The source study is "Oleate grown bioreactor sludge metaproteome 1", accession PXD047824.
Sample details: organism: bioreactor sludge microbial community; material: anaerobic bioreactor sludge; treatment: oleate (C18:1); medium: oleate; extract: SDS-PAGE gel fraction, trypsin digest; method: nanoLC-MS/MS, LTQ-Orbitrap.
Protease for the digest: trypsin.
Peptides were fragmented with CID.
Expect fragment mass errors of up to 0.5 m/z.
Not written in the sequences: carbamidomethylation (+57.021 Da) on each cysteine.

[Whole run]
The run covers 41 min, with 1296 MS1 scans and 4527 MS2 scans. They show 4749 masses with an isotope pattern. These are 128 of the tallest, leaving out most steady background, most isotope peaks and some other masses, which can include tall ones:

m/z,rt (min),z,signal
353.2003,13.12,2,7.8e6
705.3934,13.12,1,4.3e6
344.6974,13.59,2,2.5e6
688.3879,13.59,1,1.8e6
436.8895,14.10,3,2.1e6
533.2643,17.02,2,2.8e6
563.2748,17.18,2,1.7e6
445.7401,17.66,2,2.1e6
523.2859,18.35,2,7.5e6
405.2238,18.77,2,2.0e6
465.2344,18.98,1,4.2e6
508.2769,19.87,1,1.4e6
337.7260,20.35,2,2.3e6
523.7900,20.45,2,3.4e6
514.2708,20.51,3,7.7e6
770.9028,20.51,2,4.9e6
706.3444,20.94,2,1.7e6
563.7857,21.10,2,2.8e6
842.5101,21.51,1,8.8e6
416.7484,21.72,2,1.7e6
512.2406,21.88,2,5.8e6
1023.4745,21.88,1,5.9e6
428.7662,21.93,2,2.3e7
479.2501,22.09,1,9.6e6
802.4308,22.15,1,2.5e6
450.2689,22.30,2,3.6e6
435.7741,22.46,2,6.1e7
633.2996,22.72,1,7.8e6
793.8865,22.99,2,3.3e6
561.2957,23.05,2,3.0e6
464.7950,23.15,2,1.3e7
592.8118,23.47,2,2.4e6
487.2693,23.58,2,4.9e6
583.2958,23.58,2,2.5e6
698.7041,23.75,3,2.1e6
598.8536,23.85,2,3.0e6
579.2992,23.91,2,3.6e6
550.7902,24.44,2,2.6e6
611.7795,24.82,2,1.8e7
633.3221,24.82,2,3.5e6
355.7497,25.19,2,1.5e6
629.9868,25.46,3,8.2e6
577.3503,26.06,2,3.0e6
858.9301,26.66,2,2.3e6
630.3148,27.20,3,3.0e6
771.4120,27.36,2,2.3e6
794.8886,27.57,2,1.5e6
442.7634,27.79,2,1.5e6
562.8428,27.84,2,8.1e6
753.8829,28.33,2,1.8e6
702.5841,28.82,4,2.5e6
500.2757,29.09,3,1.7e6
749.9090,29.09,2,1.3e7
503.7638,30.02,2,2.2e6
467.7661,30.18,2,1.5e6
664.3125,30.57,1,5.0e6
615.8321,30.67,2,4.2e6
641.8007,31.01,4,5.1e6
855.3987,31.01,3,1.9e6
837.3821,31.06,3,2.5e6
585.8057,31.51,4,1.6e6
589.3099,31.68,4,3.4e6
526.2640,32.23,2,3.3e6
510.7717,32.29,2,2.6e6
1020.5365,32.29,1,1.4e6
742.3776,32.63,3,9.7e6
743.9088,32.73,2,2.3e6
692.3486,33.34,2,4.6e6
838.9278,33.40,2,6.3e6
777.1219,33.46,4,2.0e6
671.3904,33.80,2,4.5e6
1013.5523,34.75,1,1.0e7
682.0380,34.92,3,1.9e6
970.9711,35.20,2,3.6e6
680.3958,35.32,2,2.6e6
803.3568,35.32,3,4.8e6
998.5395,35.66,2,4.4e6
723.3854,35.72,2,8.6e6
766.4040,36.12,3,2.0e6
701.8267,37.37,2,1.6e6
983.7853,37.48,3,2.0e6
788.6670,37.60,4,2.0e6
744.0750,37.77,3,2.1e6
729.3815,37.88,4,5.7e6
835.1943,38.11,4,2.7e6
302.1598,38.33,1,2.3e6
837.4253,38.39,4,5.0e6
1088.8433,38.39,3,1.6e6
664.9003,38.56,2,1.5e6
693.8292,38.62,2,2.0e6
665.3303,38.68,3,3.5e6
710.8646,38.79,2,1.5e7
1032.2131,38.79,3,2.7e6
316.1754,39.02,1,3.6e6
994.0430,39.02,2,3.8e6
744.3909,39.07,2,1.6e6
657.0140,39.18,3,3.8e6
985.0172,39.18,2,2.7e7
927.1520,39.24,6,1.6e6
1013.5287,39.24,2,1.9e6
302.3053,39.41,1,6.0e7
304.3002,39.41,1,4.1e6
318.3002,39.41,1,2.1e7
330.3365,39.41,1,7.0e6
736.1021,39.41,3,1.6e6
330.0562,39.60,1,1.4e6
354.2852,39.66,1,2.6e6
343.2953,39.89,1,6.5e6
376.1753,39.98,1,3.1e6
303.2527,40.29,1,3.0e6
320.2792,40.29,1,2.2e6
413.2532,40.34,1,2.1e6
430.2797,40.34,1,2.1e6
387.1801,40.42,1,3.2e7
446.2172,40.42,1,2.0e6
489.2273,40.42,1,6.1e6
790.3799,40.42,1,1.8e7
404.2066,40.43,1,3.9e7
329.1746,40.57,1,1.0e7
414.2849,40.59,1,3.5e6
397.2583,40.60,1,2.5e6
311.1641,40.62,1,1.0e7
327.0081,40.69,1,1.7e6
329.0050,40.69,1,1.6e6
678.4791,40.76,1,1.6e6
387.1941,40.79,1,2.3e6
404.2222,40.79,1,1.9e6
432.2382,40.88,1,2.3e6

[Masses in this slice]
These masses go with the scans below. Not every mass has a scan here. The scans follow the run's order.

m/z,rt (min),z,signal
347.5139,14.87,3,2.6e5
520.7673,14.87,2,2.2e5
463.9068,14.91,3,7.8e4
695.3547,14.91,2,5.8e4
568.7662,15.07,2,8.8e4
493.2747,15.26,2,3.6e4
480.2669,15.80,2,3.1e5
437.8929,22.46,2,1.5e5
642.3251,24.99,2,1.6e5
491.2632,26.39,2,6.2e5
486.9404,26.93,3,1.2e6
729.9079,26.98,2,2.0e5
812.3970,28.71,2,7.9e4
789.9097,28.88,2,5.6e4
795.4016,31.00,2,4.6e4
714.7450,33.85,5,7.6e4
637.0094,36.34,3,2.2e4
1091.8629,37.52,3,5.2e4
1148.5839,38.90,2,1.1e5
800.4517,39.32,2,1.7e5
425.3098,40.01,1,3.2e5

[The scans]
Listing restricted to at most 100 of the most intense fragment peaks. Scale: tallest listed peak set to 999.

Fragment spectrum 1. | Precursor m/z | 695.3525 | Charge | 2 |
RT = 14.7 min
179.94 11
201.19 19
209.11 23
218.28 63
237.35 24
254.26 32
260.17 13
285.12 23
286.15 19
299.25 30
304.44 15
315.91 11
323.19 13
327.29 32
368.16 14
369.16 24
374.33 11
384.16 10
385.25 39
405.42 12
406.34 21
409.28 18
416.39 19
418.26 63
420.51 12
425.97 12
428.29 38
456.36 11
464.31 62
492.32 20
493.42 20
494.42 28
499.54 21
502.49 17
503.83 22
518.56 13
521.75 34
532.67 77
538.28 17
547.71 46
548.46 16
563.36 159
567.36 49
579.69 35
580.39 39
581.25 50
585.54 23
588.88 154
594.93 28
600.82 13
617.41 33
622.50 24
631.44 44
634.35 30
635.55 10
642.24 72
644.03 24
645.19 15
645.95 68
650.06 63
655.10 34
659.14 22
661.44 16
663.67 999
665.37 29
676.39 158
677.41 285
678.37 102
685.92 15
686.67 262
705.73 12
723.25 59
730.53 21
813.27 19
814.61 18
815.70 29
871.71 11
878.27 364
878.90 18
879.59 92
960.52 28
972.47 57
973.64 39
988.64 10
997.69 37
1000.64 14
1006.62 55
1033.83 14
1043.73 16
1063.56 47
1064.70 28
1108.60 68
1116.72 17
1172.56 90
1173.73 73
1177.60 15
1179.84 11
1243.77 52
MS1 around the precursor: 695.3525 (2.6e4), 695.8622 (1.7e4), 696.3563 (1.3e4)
Annotation:
m/z 218.28: y2 +AK
m/z 418.26: y4 +AE
m/z 634.35: y6 +SE
m/z 878.27: y8 +PM(+15.99)
m/z 1006.62: y9 +K
m/z 503.83: y9++
m/z 1063.56: y10 +G
m/z 588.88: y11++ +L
m/z 645.95: y12++ +N
m/z 327.29: b3 +VNL
m/z 972.47: b9
m/z 1172.56: b11 +AE
m/z 1243.77: b12 +A
m/z 494.42: b5-H2O
m/z 299.25: a3
m/z 686.67: precursor-H2O++
m/z 635.55: y6 isotope
m/z 973.64: b9 isotope
m/z 1064.70: y10 isotope
m/z 1173.73: b11 isotope
Candidate: VNLGKPM(+15.99)SEAEAK
ID confidence: fairly high, 90%
Other contenders: none

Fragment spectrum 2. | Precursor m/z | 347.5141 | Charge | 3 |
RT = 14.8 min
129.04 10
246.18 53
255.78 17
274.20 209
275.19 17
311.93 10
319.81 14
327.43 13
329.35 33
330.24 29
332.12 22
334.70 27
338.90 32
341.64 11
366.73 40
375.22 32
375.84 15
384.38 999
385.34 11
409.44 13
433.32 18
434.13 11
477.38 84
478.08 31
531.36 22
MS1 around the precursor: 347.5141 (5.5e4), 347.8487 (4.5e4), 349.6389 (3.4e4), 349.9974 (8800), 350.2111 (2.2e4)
Annotation:
m/z 375.22: y3 +NNK
m/z 531.36: y5 +GV
m/z 334.70: y6++ +H
m/z 384.38: y7++ +V
m/z 477.38: y8++ +W
m/z 274.20: b2 +SW
m/z 246.18: a2
Candidate: SWVHGVNNK
ID confidence: high, 99%
Other contenders: none

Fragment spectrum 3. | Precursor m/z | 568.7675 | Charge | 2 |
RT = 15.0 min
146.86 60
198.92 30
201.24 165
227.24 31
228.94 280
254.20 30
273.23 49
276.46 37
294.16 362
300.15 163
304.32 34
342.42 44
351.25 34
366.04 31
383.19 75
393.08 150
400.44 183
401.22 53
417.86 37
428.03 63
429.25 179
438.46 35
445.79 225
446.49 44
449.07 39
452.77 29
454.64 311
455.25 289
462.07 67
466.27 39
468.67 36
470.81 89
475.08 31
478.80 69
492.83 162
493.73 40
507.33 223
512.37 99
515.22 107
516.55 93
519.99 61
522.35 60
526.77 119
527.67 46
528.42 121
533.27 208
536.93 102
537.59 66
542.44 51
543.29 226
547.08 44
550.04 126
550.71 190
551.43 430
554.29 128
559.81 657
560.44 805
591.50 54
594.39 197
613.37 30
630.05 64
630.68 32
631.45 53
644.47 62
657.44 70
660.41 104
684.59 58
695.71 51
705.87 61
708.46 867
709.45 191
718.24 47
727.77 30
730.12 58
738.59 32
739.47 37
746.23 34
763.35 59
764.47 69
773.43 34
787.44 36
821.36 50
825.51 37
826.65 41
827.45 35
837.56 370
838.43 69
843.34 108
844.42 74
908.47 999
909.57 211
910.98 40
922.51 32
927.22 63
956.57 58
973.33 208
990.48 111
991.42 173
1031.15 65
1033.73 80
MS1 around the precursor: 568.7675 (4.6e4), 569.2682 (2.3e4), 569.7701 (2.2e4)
Annotation:
m/z 294.16: y2 +M(+15.99)K
m/z 507.33: y4 +NV
m/z 594.39: y5 +S
m/z 708.46: y6 +N
m/z 837.56: y7 +E
m/z 908.47: y8 +A
m/z 454.64: y8++
m/z 300.15: b3 +DLA
m/z 429.25: b4 +E
m/z 543.29: b5 +N
m/z 843.34: b8 +SNV
m/z 990.48: b9 +M(+15.99)
m/z 445.79: y8-H2O++
m/z 613.37: b6-NH3
m/z 825.51: b8-H2O
m/z 201.24: a2
m/z 559.81: precursor-H2O++
m/z 709.45: y6 isotope
m/z 838.43: y7 isotope
m/z 844.42: b8 isotope
m/z 909.57: y8 isotope
Candidate: DLAENSNVM(+15.99)K
ID confidence: high, 99%
Other contenders: none

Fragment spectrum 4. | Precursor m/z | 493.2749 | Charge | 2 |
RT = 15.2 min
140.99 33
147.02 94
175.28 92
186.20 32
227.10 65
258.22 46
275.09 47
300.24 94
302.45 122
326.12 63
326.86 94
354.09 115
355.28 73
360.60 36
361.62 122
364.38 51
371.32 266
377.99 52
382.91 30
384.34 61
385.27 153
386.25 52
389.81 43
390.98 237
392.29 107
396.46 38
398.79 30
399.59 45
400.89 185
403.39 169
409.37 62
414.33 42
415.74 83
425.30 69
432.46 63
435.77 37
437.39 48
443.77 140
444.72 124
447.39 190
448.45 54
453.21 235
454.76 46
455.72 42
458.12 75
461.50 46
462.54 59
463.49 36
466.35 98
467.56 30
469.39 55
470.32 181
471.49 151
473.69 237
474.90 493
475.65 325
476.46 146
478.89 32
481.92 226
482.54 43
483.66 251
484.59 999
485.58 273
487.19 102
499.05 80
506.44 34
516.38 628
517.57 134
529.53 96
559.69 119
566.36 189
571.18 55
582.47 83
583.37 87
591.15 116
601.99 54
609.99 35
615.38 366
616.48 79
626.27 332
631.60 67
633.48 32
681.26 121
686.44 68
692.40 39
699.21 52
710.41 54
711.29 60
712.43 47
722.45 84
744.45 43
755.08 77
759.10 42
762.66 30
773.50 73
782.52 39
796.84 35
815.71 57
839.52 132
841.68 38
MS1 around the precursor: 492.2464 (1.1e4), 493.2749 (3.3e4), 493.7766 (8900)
Annotation:
m/z 403.39: y3 +QQK
m/z 516.38: y4 +L
m/z 615.38: y5 +V
m/z 686.44: y6 +A
m/z 400.89: y7++ +N
m/z 186.20: b3 +GGA
m/z 300.24: b4 +N
m/z 371.32: b5 +A
m/z 470.32: b6 +V
m/z 583.37: b7 +L
m/z 839.52: b9 +QQ
m/z 258.22: y2-NH3
m/z 385.27: y3-H2O
m/z 453.21: b6-NH3
m/z 566.36: b7-NH3
m/z 484.59: precursor-H2O++
m/z 517.57: y4 isotope
m/z 616.48: y5 isotope
Candidate: GGANAVLQQK
ID confidence: high, 99%
Other contenders: none

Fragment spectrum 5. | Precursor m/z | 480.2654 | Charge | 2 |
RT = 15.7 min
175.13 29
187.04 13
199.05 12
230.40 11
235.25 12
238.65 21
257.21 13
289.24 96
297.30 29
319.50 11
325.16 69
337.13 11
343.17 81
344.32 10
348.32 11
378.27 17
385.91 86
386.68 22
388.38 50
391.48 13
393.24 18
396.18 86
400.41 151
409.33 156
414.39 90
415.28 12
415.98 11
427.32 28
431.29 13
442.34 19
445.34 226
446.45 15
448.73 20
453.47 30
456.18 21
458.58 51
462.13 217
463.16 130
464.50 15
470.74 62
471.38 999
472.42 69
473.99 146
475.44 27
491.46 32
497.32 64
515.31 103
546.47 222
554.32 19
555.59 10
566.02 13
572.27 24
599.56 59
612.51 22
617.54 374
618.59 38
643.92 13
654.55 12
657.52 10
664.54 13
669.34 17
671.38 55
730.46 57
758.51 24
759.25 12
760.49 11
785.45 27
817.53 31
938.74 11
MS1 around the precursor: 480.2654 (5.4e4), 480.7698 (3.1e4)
Annotation:
m/z 175.13: y1 +R
m/z 289.24: y2 +N
m/z 388.38: y3 +V
m/z 445.34: y4 +G
m/z 546.47: y5 +T
m/z 617.54: y6 +A
m/z 730.46: y7 +I
m/z 817.53: y8 +S
m/z 409.33: y8++
m/z 343.17: b4
m/z 414.39: b5 +A
m/z 515.31: b6 +T
m/z 572.27: b7 +G
m/z 671.38: b8 +V
m/z 785.45: b9 +N
m/z 427.32: y4-H2O
m/z 400.41: y8-H2O++
m/z 325.16: b4-H2O
m/z 396.18: b5-H2O
m/z 497.32: b6-H2O
m/z 471.38: precursor-H2O++
m/z 415.28: b5 isotope
m/z 446.45: y4 isotope
m/z 618.59: y6 isotope
Candidate: AASIATGVNR
ID confidence: high, 99%
Other contenders: none

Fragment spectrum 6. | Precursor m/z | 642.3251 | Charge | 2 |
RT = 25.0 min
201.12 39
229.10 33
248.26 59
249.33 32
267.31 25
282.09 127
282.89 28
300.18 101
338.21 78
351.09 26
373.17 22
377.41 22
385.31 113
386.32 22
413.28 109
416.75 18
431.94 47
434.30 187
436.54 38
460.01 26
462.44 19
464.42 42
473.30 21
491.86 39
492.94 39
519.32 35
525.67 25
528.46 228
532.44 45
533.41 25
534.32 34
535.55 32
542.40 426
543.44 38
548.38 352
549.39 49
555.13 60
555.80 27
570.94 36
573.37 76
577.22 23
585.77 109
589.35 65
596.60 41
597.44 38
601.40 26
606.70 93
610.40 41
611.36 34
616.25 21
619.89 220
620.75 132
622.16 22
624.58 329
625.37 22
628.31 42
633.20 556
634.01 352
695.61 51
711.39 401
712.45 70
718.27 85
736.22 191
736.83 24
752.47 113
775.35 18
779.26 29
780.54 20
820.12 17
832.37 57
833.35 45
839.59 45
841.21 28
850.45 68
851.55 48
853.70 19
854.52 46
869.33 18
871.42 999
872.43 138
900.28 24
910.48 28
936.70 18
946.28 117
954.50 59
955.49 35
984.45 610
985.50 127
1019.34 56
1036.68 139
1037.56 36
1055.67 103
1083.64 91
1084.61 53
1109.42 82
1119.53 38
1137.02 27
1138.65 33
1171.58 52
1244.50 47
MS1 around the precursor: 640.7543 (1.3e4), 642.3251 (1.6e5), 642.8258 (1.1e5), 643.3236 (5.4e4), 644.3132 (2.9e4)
Annotation:
m/z 248.26: y2 +TK
m/z 434.30: y4 +GE
m/z 548.38: y5 +N
m/z 711.39: y6 +Y
m/z 871.42: y7 +C
m/z 984.45: y8 +L
m/z 1083.64: y9 +V
m/z 542.40: y9++
m/z 585.77: y10++ +S
m/z 201.12: b2 +IS
m/z 300.18: b3 +V
m/z 413.28: b4 +L
m/z 573.37: b5 +C
m/z 850.45: b7 +YN
m/z 1036.68: b9 +GE
m/z 282.09: b3-H2O
m/z 832.37: b7-H2O
m/z 1119.53: b10-H2O
m/z 385.31: a4
m/z 633.20: precursor-H2O++
m/z 549.39: y5 isotope
m/z 712.45: y6 isotope
m/z 851.55: b7 isotope
m/z 872.43: y7 isotope
m/z 985.50: y8 isotope
m/z 1037.56: b9 isotope
m/z 1084.61: y9 isotope
Candidate: ISVLCYNGETK
ID confidence: fairly high, 90%
Other contenders: none

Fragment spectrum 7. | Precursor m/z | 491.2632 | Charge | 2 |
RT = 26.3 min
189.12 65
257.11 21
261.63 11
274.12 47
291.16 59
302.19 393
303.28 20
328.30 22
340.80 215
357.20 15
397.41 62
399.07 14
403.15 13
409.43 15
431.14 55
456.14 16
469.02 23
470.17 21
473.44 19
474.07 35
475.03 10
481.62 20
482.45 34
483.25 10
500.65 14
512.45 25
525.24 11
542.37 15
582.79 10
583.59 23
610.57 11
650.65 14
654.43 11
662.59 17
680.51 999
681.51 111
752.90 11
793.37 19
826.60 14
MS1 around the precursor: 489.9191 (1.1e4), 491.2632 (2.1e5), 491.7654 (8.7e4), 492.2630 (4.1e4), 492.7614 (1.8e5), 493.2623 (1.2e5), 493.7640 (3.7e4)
Annotation:
m/z 328.30: y3 +TAH
m/z 680.51: y7
m/z 340.80: y7++
m/z 397.41: y8++ +I
m/z 189.12: b2 +MG
m/z 302.19: b3 +I
m/z 512.45: b5 +PI
m/z 274.12: a3
m/z 482.45: precursor-H2O++
m/z 681.51: y7 isotope
Candidate: MGIPIAATAH
ID confidence: high, 99%
Other contenders: none

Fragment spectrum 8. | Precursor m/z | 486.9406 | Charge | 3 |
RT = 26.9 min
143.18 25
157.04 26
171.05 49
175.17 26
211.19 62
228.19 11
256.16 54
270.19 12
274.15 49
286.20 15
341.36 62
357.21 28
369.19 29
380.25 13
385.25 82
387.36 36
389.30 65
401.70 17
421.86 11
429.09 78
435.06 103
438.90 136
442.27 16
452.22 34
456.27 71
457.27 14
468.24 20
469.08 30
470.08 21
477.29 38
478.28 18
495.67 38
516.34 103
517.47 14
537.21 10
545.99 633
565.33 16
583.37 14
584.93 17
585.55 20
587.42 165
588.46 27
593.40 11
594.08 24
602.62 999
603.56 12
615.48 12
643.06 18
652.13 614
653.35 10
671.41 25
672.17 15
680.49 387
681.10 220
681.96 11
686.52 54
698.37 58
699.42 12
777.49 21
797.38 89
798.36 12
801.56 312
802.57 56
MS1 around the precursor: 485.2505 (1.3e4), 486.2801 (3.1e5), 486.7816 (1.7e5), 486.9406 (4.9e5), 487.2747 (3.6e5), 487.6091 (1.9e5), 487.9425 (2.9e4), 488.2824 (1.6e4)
Annotation:
m/z 175.17: y1 +R
m/z 777.49: y6
m/z 389.30: y6++
m/z 438.90: y7++ +V
m/z 545.99: y9++ +TL
m/z 602.62: y10++ +I
m/z 652.13: y11++ +V
m/z 435.06: y11+++
m/z 680.49: y12++ +G
m/z 256.16: b3 +VGV
m/z 369.19: b4 +I
m/z 452.22: b5-H2O
Candidate: VGVITLVYSHSQR
ID confidence: high, 99%
Other contenders: none

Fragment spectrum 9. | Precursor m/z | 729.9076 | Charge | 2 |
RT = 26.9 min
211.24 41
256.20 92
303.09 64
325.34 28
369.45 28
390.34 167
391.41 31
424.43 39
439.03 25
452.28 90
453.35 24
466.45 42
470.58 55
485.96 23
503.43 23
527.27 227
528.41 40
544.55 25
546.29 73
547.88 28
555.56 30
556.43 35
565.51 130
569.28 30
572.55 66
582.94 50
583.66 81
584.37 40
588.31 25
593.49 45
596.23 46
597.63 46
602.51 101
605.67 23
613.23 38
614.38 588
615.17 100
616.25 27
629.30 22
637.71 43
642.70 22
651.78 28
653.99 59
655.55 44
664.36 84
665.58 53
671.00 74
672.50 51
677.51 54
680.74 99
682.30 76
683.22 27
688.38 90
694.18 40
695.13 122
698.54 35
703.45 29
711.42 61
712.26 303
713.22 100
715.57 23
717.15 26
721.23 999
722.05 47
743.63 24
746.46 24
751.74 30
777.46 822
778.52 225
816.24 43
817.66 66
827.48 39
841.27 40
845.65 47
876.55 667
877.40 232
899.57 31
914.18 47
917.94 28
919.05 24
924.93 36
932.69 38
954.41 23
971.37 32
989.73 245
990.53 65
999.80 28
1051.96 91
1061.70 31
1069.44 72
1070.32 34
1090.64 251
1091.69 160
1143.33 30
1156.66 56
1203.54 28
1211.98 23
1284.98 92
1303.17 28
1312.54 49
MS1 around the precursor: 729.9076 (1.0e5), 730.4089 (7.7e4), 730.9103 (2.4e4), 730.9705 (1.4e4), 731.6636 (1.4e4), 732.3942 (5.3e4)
Same neutral mass as scan 8, at another charge and at about the same time. Recurring here: scan 8's b3, b4, y6, y10++ and y12++.
Annotation:
m/z 390.34: y3 +SQR
m/z 527.27: y4 +H
m/z 614.38: y5 +S
m/z 777.46: y6 +Y
m/z 876.55: y7 +V
m/z 989.73: y8 +L
m/z 1090.64: y9 +T
m/z 602.51: y10++ +I
m/z 680.74: y12++ +GV
m/z 256.20: b3 +VGV
m/z 369.45: b4 +I
m/z 583.66: b6 +TL
m/z 845.65: b8 +VY
m/z 932.69: b9 +S
m/z 1156.66: b11 +HS
m/z 452.28: b5-H2O
m/z 565.51: b6-H2O
m/z 817.66: a8
m/z 721.23: precursor-H2O++
m/z 391.41: y3 isotope
m/z 453.35: b5-H2O isotope
m/z 528.41: y4 isotope
m/z 778.52: y6 isotope
m/z 877.40: y7 isotope
m/z 990.53: y8 isotope
m/z 1091.69: y9 isotope
Candidate: VGVITLVYSHSQR
ID confidence: high, 99%
Other contenders: none

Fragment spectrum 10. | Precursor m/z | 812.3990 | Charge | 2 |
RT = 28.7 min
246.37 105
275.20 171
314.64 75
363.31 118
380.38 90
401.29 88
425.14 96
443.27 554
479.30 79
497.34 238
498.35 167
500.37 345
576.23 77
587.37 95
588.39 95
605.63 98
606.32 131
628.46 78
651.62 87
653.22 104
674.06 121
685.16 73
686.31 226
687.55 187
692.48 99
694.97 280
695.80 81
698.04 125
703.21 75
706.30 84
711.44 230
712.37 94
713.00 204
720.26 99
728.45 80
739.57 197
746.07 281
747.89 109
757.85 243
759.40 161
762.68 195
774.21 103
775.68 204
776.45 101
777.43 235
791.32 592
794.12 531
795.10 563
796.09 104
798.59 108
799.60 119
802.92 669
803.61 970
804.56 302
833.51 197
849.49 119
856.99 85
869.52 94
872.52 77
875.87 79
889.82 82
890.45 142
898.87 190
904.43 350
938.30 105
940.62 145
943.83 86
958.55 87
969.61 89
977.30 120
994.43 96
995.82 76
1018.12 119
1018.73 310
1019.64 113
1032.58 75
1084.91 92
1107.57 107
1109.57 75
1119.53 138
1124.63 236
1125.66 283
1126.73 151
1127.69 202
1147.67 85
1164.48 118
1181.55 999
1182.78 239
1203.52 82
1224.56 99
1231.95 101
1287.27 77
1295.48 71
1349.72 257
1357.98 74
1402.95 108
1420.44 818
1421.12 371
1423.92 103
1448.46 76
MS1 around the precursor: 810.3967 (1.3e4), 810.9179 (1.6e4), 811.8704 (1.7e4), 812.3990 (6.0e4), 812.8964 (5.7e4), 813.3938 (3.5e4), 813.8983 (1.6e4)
Annotation:
m/z 275.20: y3 +AGK
m/z 500.37: y6 +GPA
m/z 686.31: y7 +W
m/z 833.51: y8 +M(+15.99)
m/z 904.43: y9 +A
m/z 1018.73: y10 +N
m/z 1181.55: y11 +Y
m/z 606.32: b5
m/z 720.26: b6 +N
m/z 791.32: b7 +A
m/z 938.30: b8 +M(+15.99)
m/z 1124.63: b9 +W
m/z 1349.72: b12 +GPA
m/z 1420.44: b13 +A
m/z 703.21: b6-NH3
m/z 1107.57: b9-NH3
m/z 692.48: a6
m/z 425.14: b4-H2O or y5-H2O
m/z 443.27: y5 or b4
m/z 1164.48: b10-NH3 or y11-NH3
m/z 803.61: precursor-H2O++
m/z 1019.64: y10 isotope
Candidate: VTEIYNAM(+15.99)WGPAAGK
ID confidence: high, 99%
Other contenders: none

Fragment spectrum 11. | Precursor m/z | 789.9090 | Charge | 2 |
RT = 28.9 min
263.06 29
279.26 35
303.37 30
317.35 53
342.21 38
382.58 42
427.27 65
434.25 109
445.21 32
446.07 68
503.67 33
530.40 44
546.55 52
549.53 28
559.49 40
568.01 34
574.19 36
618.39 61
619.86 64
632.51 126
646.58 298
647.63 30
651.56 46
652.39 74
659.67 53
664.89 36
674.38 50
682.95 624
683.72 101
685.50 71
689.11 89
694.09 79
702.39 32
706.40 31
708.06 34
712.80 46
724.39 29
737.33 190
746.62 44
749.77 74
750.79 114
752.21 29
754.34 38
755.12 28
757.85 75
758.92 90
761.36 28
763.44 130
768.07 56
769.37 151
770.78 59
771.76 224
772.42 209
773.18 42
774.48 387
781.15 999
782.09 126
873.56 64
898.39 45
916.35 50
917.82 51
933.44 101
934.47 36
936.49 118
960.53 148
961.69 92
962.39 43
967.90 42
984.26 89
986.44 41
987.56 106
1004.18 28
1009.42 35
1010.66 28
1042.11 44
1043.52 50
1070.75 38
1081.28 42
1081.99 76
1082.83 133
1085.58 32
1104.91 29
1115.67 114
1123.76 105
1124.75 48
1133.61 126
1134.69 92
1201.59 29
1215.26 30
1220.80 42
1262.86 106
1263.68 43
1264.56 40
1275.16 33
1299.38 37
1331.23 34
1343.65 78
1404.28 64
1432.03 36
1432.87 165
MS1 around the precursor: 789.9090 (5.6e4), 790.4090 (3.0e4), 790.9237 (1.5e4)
Annotation:
m/z 317.35: y3 +GLK
m/z 559.49: y5 +LE
m/z 646.58: y6 +S
m/z 774.48: y7 +Q
m/z 873.56: y8 +V
m/z 987.56: y9 +N
m/z 632.51: y11++ +EM(+15.99)
m/z 682.95: y12++ +T
m/z 445.21: b4
m/z 706.40: b6 +M(+15.99)N
m/z 933.44: b8 +VQ
m/z 1133.61: b10 +SL
m/z 1432.87: b13 +EGL
m/z 427.27: b4-H2O
m/z 1115.67: b10-H2O
m/z 781.15: precursor-H2O++
m/z 647.63: y6 isotope
m/z 934.47: b8 isotope
Candidate: TLTEM(+15.99)NVQSLEGLK
ID confidence: high, 99%
Other contenders: none

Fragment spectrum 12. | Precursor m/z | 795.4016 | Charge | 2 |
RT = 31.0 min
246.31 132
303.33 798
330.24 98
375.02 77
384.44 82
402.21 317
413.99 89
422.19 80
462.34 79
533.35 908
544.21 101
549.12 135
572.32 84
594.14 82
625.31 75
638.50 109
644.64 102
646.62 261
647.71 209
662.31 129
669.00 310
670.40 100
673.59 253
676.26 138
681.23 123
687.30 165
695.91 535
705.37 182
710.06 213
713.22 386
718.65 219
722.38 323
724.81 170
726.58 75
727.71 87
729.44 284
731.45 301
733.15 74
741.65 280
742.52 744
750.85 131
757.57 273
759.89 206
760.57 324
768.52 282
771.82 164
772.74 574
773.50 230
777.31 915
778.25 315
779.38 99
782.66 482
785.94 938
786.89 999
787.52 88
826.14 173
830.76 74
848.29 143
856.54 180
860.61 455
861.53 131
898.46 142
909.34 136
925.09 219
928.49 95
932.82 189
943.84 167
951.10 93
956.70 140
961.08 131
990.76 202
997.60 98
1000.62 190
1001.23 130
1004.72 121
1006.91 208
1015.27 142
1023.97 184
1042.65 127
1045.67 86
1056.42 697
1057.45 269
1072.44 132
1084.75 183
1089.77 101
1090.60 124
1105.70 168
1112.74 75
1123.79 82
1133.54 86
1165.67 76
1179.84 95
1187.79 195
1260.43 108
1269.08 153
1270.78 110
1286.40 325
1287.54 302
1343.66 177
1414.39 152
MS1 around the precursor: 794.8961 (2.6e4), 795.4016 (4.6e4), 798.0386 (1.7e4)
Annotation:
m/z 246.31: y2 +AR
m/z 303.33: y3 +G
m/z 402.21: y4 +V
m/z 533.35: y5 +M
m/z 646.62: y6 +I
m/z 860.61: y8 +TL
m/z 1045.67: y10 +NA
m/z 710.06: y13++ +DEE
m/z 544.21: b5
m/z 729.44: b7 +NA
m/z 1056.42: b10 +TLI
m/z 1187.79: b11 +M
m/z 1343.66: b13 +VG
m/z 785.94: precursor-H2O++
m/z 861.53: y8 isotope
m/z 1057.45: b10 isotope
Candidate: VADEENATLIMVGAR isolated at M+1
ID confidence: high, 99%
Other contenders: none

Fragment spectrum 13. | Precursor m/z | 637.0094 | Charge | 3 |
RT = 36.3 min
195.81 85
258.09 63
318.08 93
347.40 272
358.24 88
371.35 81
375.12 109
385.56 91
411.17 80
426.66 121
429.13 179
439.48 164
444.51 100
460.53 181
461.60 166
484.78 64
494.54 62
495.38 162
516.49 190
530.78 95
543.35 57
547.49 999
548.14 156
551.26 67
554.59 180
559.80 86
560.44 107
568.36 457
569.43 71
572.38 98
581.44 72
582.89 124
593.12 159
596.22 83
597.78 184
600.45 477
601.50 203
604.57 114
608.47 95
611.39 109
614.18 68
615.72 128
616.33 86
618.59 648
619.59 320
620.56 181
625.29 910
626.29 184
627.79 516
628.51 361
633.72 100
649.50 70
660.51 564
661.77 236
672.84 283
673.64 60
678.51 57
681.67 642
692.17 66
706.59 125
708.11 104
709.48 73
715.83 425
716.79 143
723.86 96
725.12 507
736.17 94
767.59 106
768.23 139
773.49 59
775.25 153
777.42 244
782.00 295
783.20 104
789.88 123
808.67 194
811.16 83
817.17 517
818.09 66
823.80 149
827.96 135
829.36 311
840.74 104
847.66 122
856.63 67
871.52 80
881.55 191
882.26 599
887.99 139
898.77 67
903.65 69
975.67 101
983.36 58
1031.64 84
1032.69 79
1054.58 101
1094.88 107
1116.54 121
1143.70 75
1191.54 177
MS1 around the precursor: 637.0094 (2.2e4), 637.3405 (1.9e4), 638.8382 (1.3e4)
Annotation:
m/z 347.40: y3 +AEK
m/z 460.53: y4 +L
m/z 547.49: y5 +S
m/z 660.51: y6 +I
m/z 773.49: y7 +I
m/z 1031.64: y9 +EE
m/z 516.49: y9++
m/z 600.45: y11++ +PA
m/z 829.36: y16++
m/z 709.48: b7
m/z 568.36: b11++
m/z 625.29: b12++ +I
m/z 681.67: b13++ +I
m/z 725.12: b14++ +S
m/z 817.17: b16++ +LA
m/z 881.55: b17++ +E
m/z 439.48: b9++ or b4
Candidate: IHTSVGNPAEEIISLAEK isolated at M+1
ID confidence: high, 98%
Other contenders: none

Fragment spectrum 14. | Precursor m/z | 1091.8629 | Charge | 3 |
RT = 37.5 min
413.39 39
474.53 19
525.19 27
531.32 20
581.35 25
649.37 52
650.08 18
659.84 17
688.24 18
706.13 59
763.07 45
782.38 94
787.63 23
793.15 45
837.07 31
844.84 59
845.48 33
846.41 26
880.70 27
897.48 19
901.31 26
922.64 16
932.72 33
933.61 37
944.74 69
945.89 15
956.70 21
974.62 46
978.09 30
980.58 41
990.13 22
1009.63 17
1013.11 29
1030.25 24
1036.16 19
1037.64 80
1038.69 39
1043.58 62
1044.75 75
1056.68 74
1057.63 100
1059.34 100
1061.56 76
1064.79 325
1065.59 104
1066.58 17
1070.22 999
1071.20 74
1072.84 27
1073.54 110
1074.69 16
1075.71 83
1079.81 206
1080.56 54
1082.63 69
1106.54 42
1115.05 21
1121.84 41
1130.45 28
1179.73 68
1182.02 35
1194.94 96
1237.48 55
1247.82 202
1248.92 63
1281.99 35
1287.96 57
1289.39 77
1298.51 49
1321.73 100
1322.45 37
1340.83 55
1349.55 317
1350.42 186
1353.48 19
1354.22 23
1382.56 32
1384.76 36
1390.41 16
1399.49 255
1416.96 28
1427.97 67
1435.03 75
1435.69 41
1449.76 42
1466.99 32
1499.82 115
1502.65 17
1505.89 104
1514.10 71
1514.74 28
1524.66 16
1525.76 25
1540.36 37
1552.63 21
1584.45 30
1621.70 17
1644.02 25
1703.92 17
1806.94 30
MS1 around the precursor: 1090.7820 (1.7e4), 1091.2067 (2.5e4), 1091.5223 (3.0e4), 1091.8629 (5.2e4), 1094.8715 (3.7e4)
Annotation:
m/z 782.38: y7
m/z 1044.75: y9 +FN(+0.98)
m/z 1349.55: y26++
m/z 1399.49: y27++ +V
m/z 1435.03: y28++ +A
m/z 1514.10: y30++ +GT
m/z 1384.76: b13
m/z 1247.82: b12 or y24++
Candidate: VM(+15.99)GTAVGFSFFSHSIYGGGGPGVFN(+0.98)GNHVVTR isolated at M+1
ID confidence: fairly high, 85%
Other contenders: anything else - very low, 15%

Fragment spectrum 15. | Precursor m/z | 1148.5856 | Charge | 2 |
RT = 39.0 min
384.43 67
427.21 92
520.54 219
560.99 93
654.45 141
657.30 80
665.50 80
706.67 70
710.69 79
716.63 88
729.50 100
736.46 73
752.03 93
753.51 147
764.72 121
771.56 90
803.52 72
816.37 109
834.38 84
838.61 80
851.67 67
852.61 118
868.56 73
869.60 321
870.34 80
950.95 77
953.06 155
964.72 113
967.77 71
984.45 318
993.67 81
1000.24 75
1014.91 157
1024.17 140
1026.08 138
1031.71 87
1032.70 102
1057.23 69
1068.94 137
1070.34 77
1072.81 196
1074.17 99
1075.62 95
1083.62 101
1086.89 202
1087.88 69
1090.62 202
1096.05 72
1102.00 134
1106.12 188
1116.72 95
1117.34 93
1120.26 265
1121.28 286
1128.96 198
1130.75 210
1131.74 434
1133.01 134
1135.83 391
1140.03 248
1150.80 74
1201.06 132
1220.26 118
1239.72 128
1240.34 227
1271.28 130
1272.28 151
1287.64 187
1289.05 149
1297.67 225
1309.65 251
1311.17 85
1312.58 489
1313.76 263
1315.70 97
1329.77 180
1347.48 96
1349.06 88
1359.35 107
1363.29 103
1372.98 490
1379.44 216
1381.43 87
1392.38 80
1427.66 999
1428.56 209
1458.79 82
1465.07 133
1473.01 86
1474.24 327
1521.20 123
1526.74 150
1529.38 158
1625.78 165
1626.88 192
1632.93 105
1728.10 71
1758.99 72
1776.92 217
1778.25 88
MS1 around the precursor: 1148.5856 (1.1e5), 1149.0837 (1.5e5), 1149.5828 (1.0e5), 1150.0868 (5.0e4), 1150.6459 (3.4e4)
Annotation:
m/z 520.54: y4
m/z 838.61: y8
m/z 1312.58: y12
m/z 1427.66: y13 +D
m/z 1526.74: y14 +V
m/z 1625.78: y15 +V
m/z 869.60: b8
m/z 984.45: b9 +D
m/z 1458.79: b13
m/z 1632.93: b15 +SS
m/z 1776.92: b17 +GS
m/z 654.45: b6-NH3
m/z 753.51: b7-NH3
m/z 851.67: b8-H2O
m/z 852.61: b8-NH3
m/z 1758.99: b17-H2O
m/z 1313.76: y12 isotope
m/z 1428.56: y13 isotope
m/z 1626.88: y15 isotope
Candidate: AIWSNVVVDPETFSSGSPLYK
ID confidence: fairly high, 90%
Other contenders: none

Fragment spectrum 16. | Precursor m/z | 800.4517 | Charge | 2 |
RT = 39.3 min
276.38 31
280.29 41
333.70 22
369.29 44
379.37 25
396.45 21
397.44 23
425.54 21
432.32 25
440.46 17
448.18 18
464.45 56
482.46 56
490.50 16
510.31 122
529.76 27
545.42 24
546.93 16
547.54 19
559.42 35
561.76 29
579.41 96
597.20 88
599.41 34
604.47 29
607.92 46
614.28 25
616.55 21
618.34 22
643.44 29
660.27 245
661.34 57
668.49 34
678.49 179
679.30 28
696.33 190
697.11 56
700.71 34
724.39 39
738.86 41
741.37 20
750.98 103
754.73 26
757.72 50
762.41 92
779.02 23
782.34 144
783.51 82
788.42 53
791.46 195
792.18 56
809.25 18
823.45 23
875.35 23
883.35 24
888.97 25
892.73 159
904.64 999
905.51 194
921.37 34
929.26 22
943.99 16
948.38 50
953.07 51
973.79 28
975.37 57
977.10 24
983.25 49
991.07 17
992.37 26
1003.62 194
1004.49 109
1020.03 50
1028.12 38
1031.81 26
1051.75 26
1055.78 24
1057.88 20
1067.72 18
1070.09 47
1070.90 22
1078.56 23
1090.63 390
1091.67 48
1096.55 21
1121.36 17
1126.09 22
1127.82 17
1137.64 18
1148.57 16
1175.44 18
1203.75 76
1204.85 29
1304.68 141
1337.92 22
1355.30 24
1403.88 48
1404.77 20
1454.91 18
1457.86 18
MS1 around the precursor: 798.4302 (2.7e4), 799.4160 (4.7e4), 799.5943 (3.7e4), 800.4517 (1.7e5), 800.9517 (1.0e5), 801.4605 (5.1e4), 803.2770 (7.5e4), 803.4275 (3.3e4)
Annotation:
m/z 432.32: y4
m/z 545.42: y5 +L
m/z 660.27: y6 +D
m/z 904.64: y8 +PF
m/z 1003.62: y9 +V
m/z 1090.63: y10 +S
m/z 1203.75: y11 +L
m/z 1304.68: y12 +T
m/z 1403.88: y13 +V
m/z 750.98: y14++ +P
m/z 510.31: b5
m/z 597.20: b6 +S
m/z 696.33: b7 +V
m/z 579.41: b6-H2O
m/z 678.49: b7-H2O
m/z 369.29: a4
m/z 791.46: precursor-H2O++
m/z 661.34: y6 isotope
m/z 679.30: b7-H2O isotope
m/z 905.51: y8 isotope
m/z 1004.49: y9 isotope
m/z 1091.67: y10 isotope
m/z 1204.85: y11 isotope
m/z 1404.77: y13 isotope
Candidate: VPVTLSVPFDLDGLK
ID confidence: high, 99%
Other contenders: none

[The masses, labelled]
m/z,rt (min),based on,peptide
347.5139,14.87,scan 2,SWVHGVNNK
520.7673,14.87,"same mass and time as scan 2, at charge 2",SWVHGVNNK
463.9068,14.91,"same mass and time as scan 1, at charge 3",VNLGKPM(+15.99)SEAEAK
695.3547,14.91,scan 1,VNLGKPM(+15.99)SEAEAK
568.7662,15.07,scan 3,DLAENSNVM(+15.99)K
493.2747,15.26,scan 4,GGANAVLQQK
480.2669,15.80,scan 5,AASIATGVNR
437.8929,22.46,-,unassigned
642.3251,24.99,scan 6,ISVLCYNGETK
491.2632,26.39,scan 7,MGIPIAATAH
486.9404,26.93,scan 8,VGVITLVYSHSQR
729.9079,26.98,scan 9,VGVITLVYSHSQR
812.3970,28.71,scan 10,VTEIYNAM(+15.99)WGPAAGK
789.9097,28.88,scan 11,TLTEM(+15.99)NVQSLEGLK
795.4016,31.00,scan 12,VADEENATLIMVGAR isolated at M+1
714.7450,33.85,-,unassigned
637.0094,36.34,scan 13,IHTSVGNPAEEIISLAEK isolated at M+1
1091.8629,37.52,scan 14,VM(+15.99)GTAVGFSFFSHSIYGGGGPGVFN(+0.98)GNHVVTR isolated at M+1
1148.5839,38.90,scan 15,AIWSNVVVDPETFSSGSPLYK
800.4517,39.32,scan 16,VPVTLSVPFDLDGLK
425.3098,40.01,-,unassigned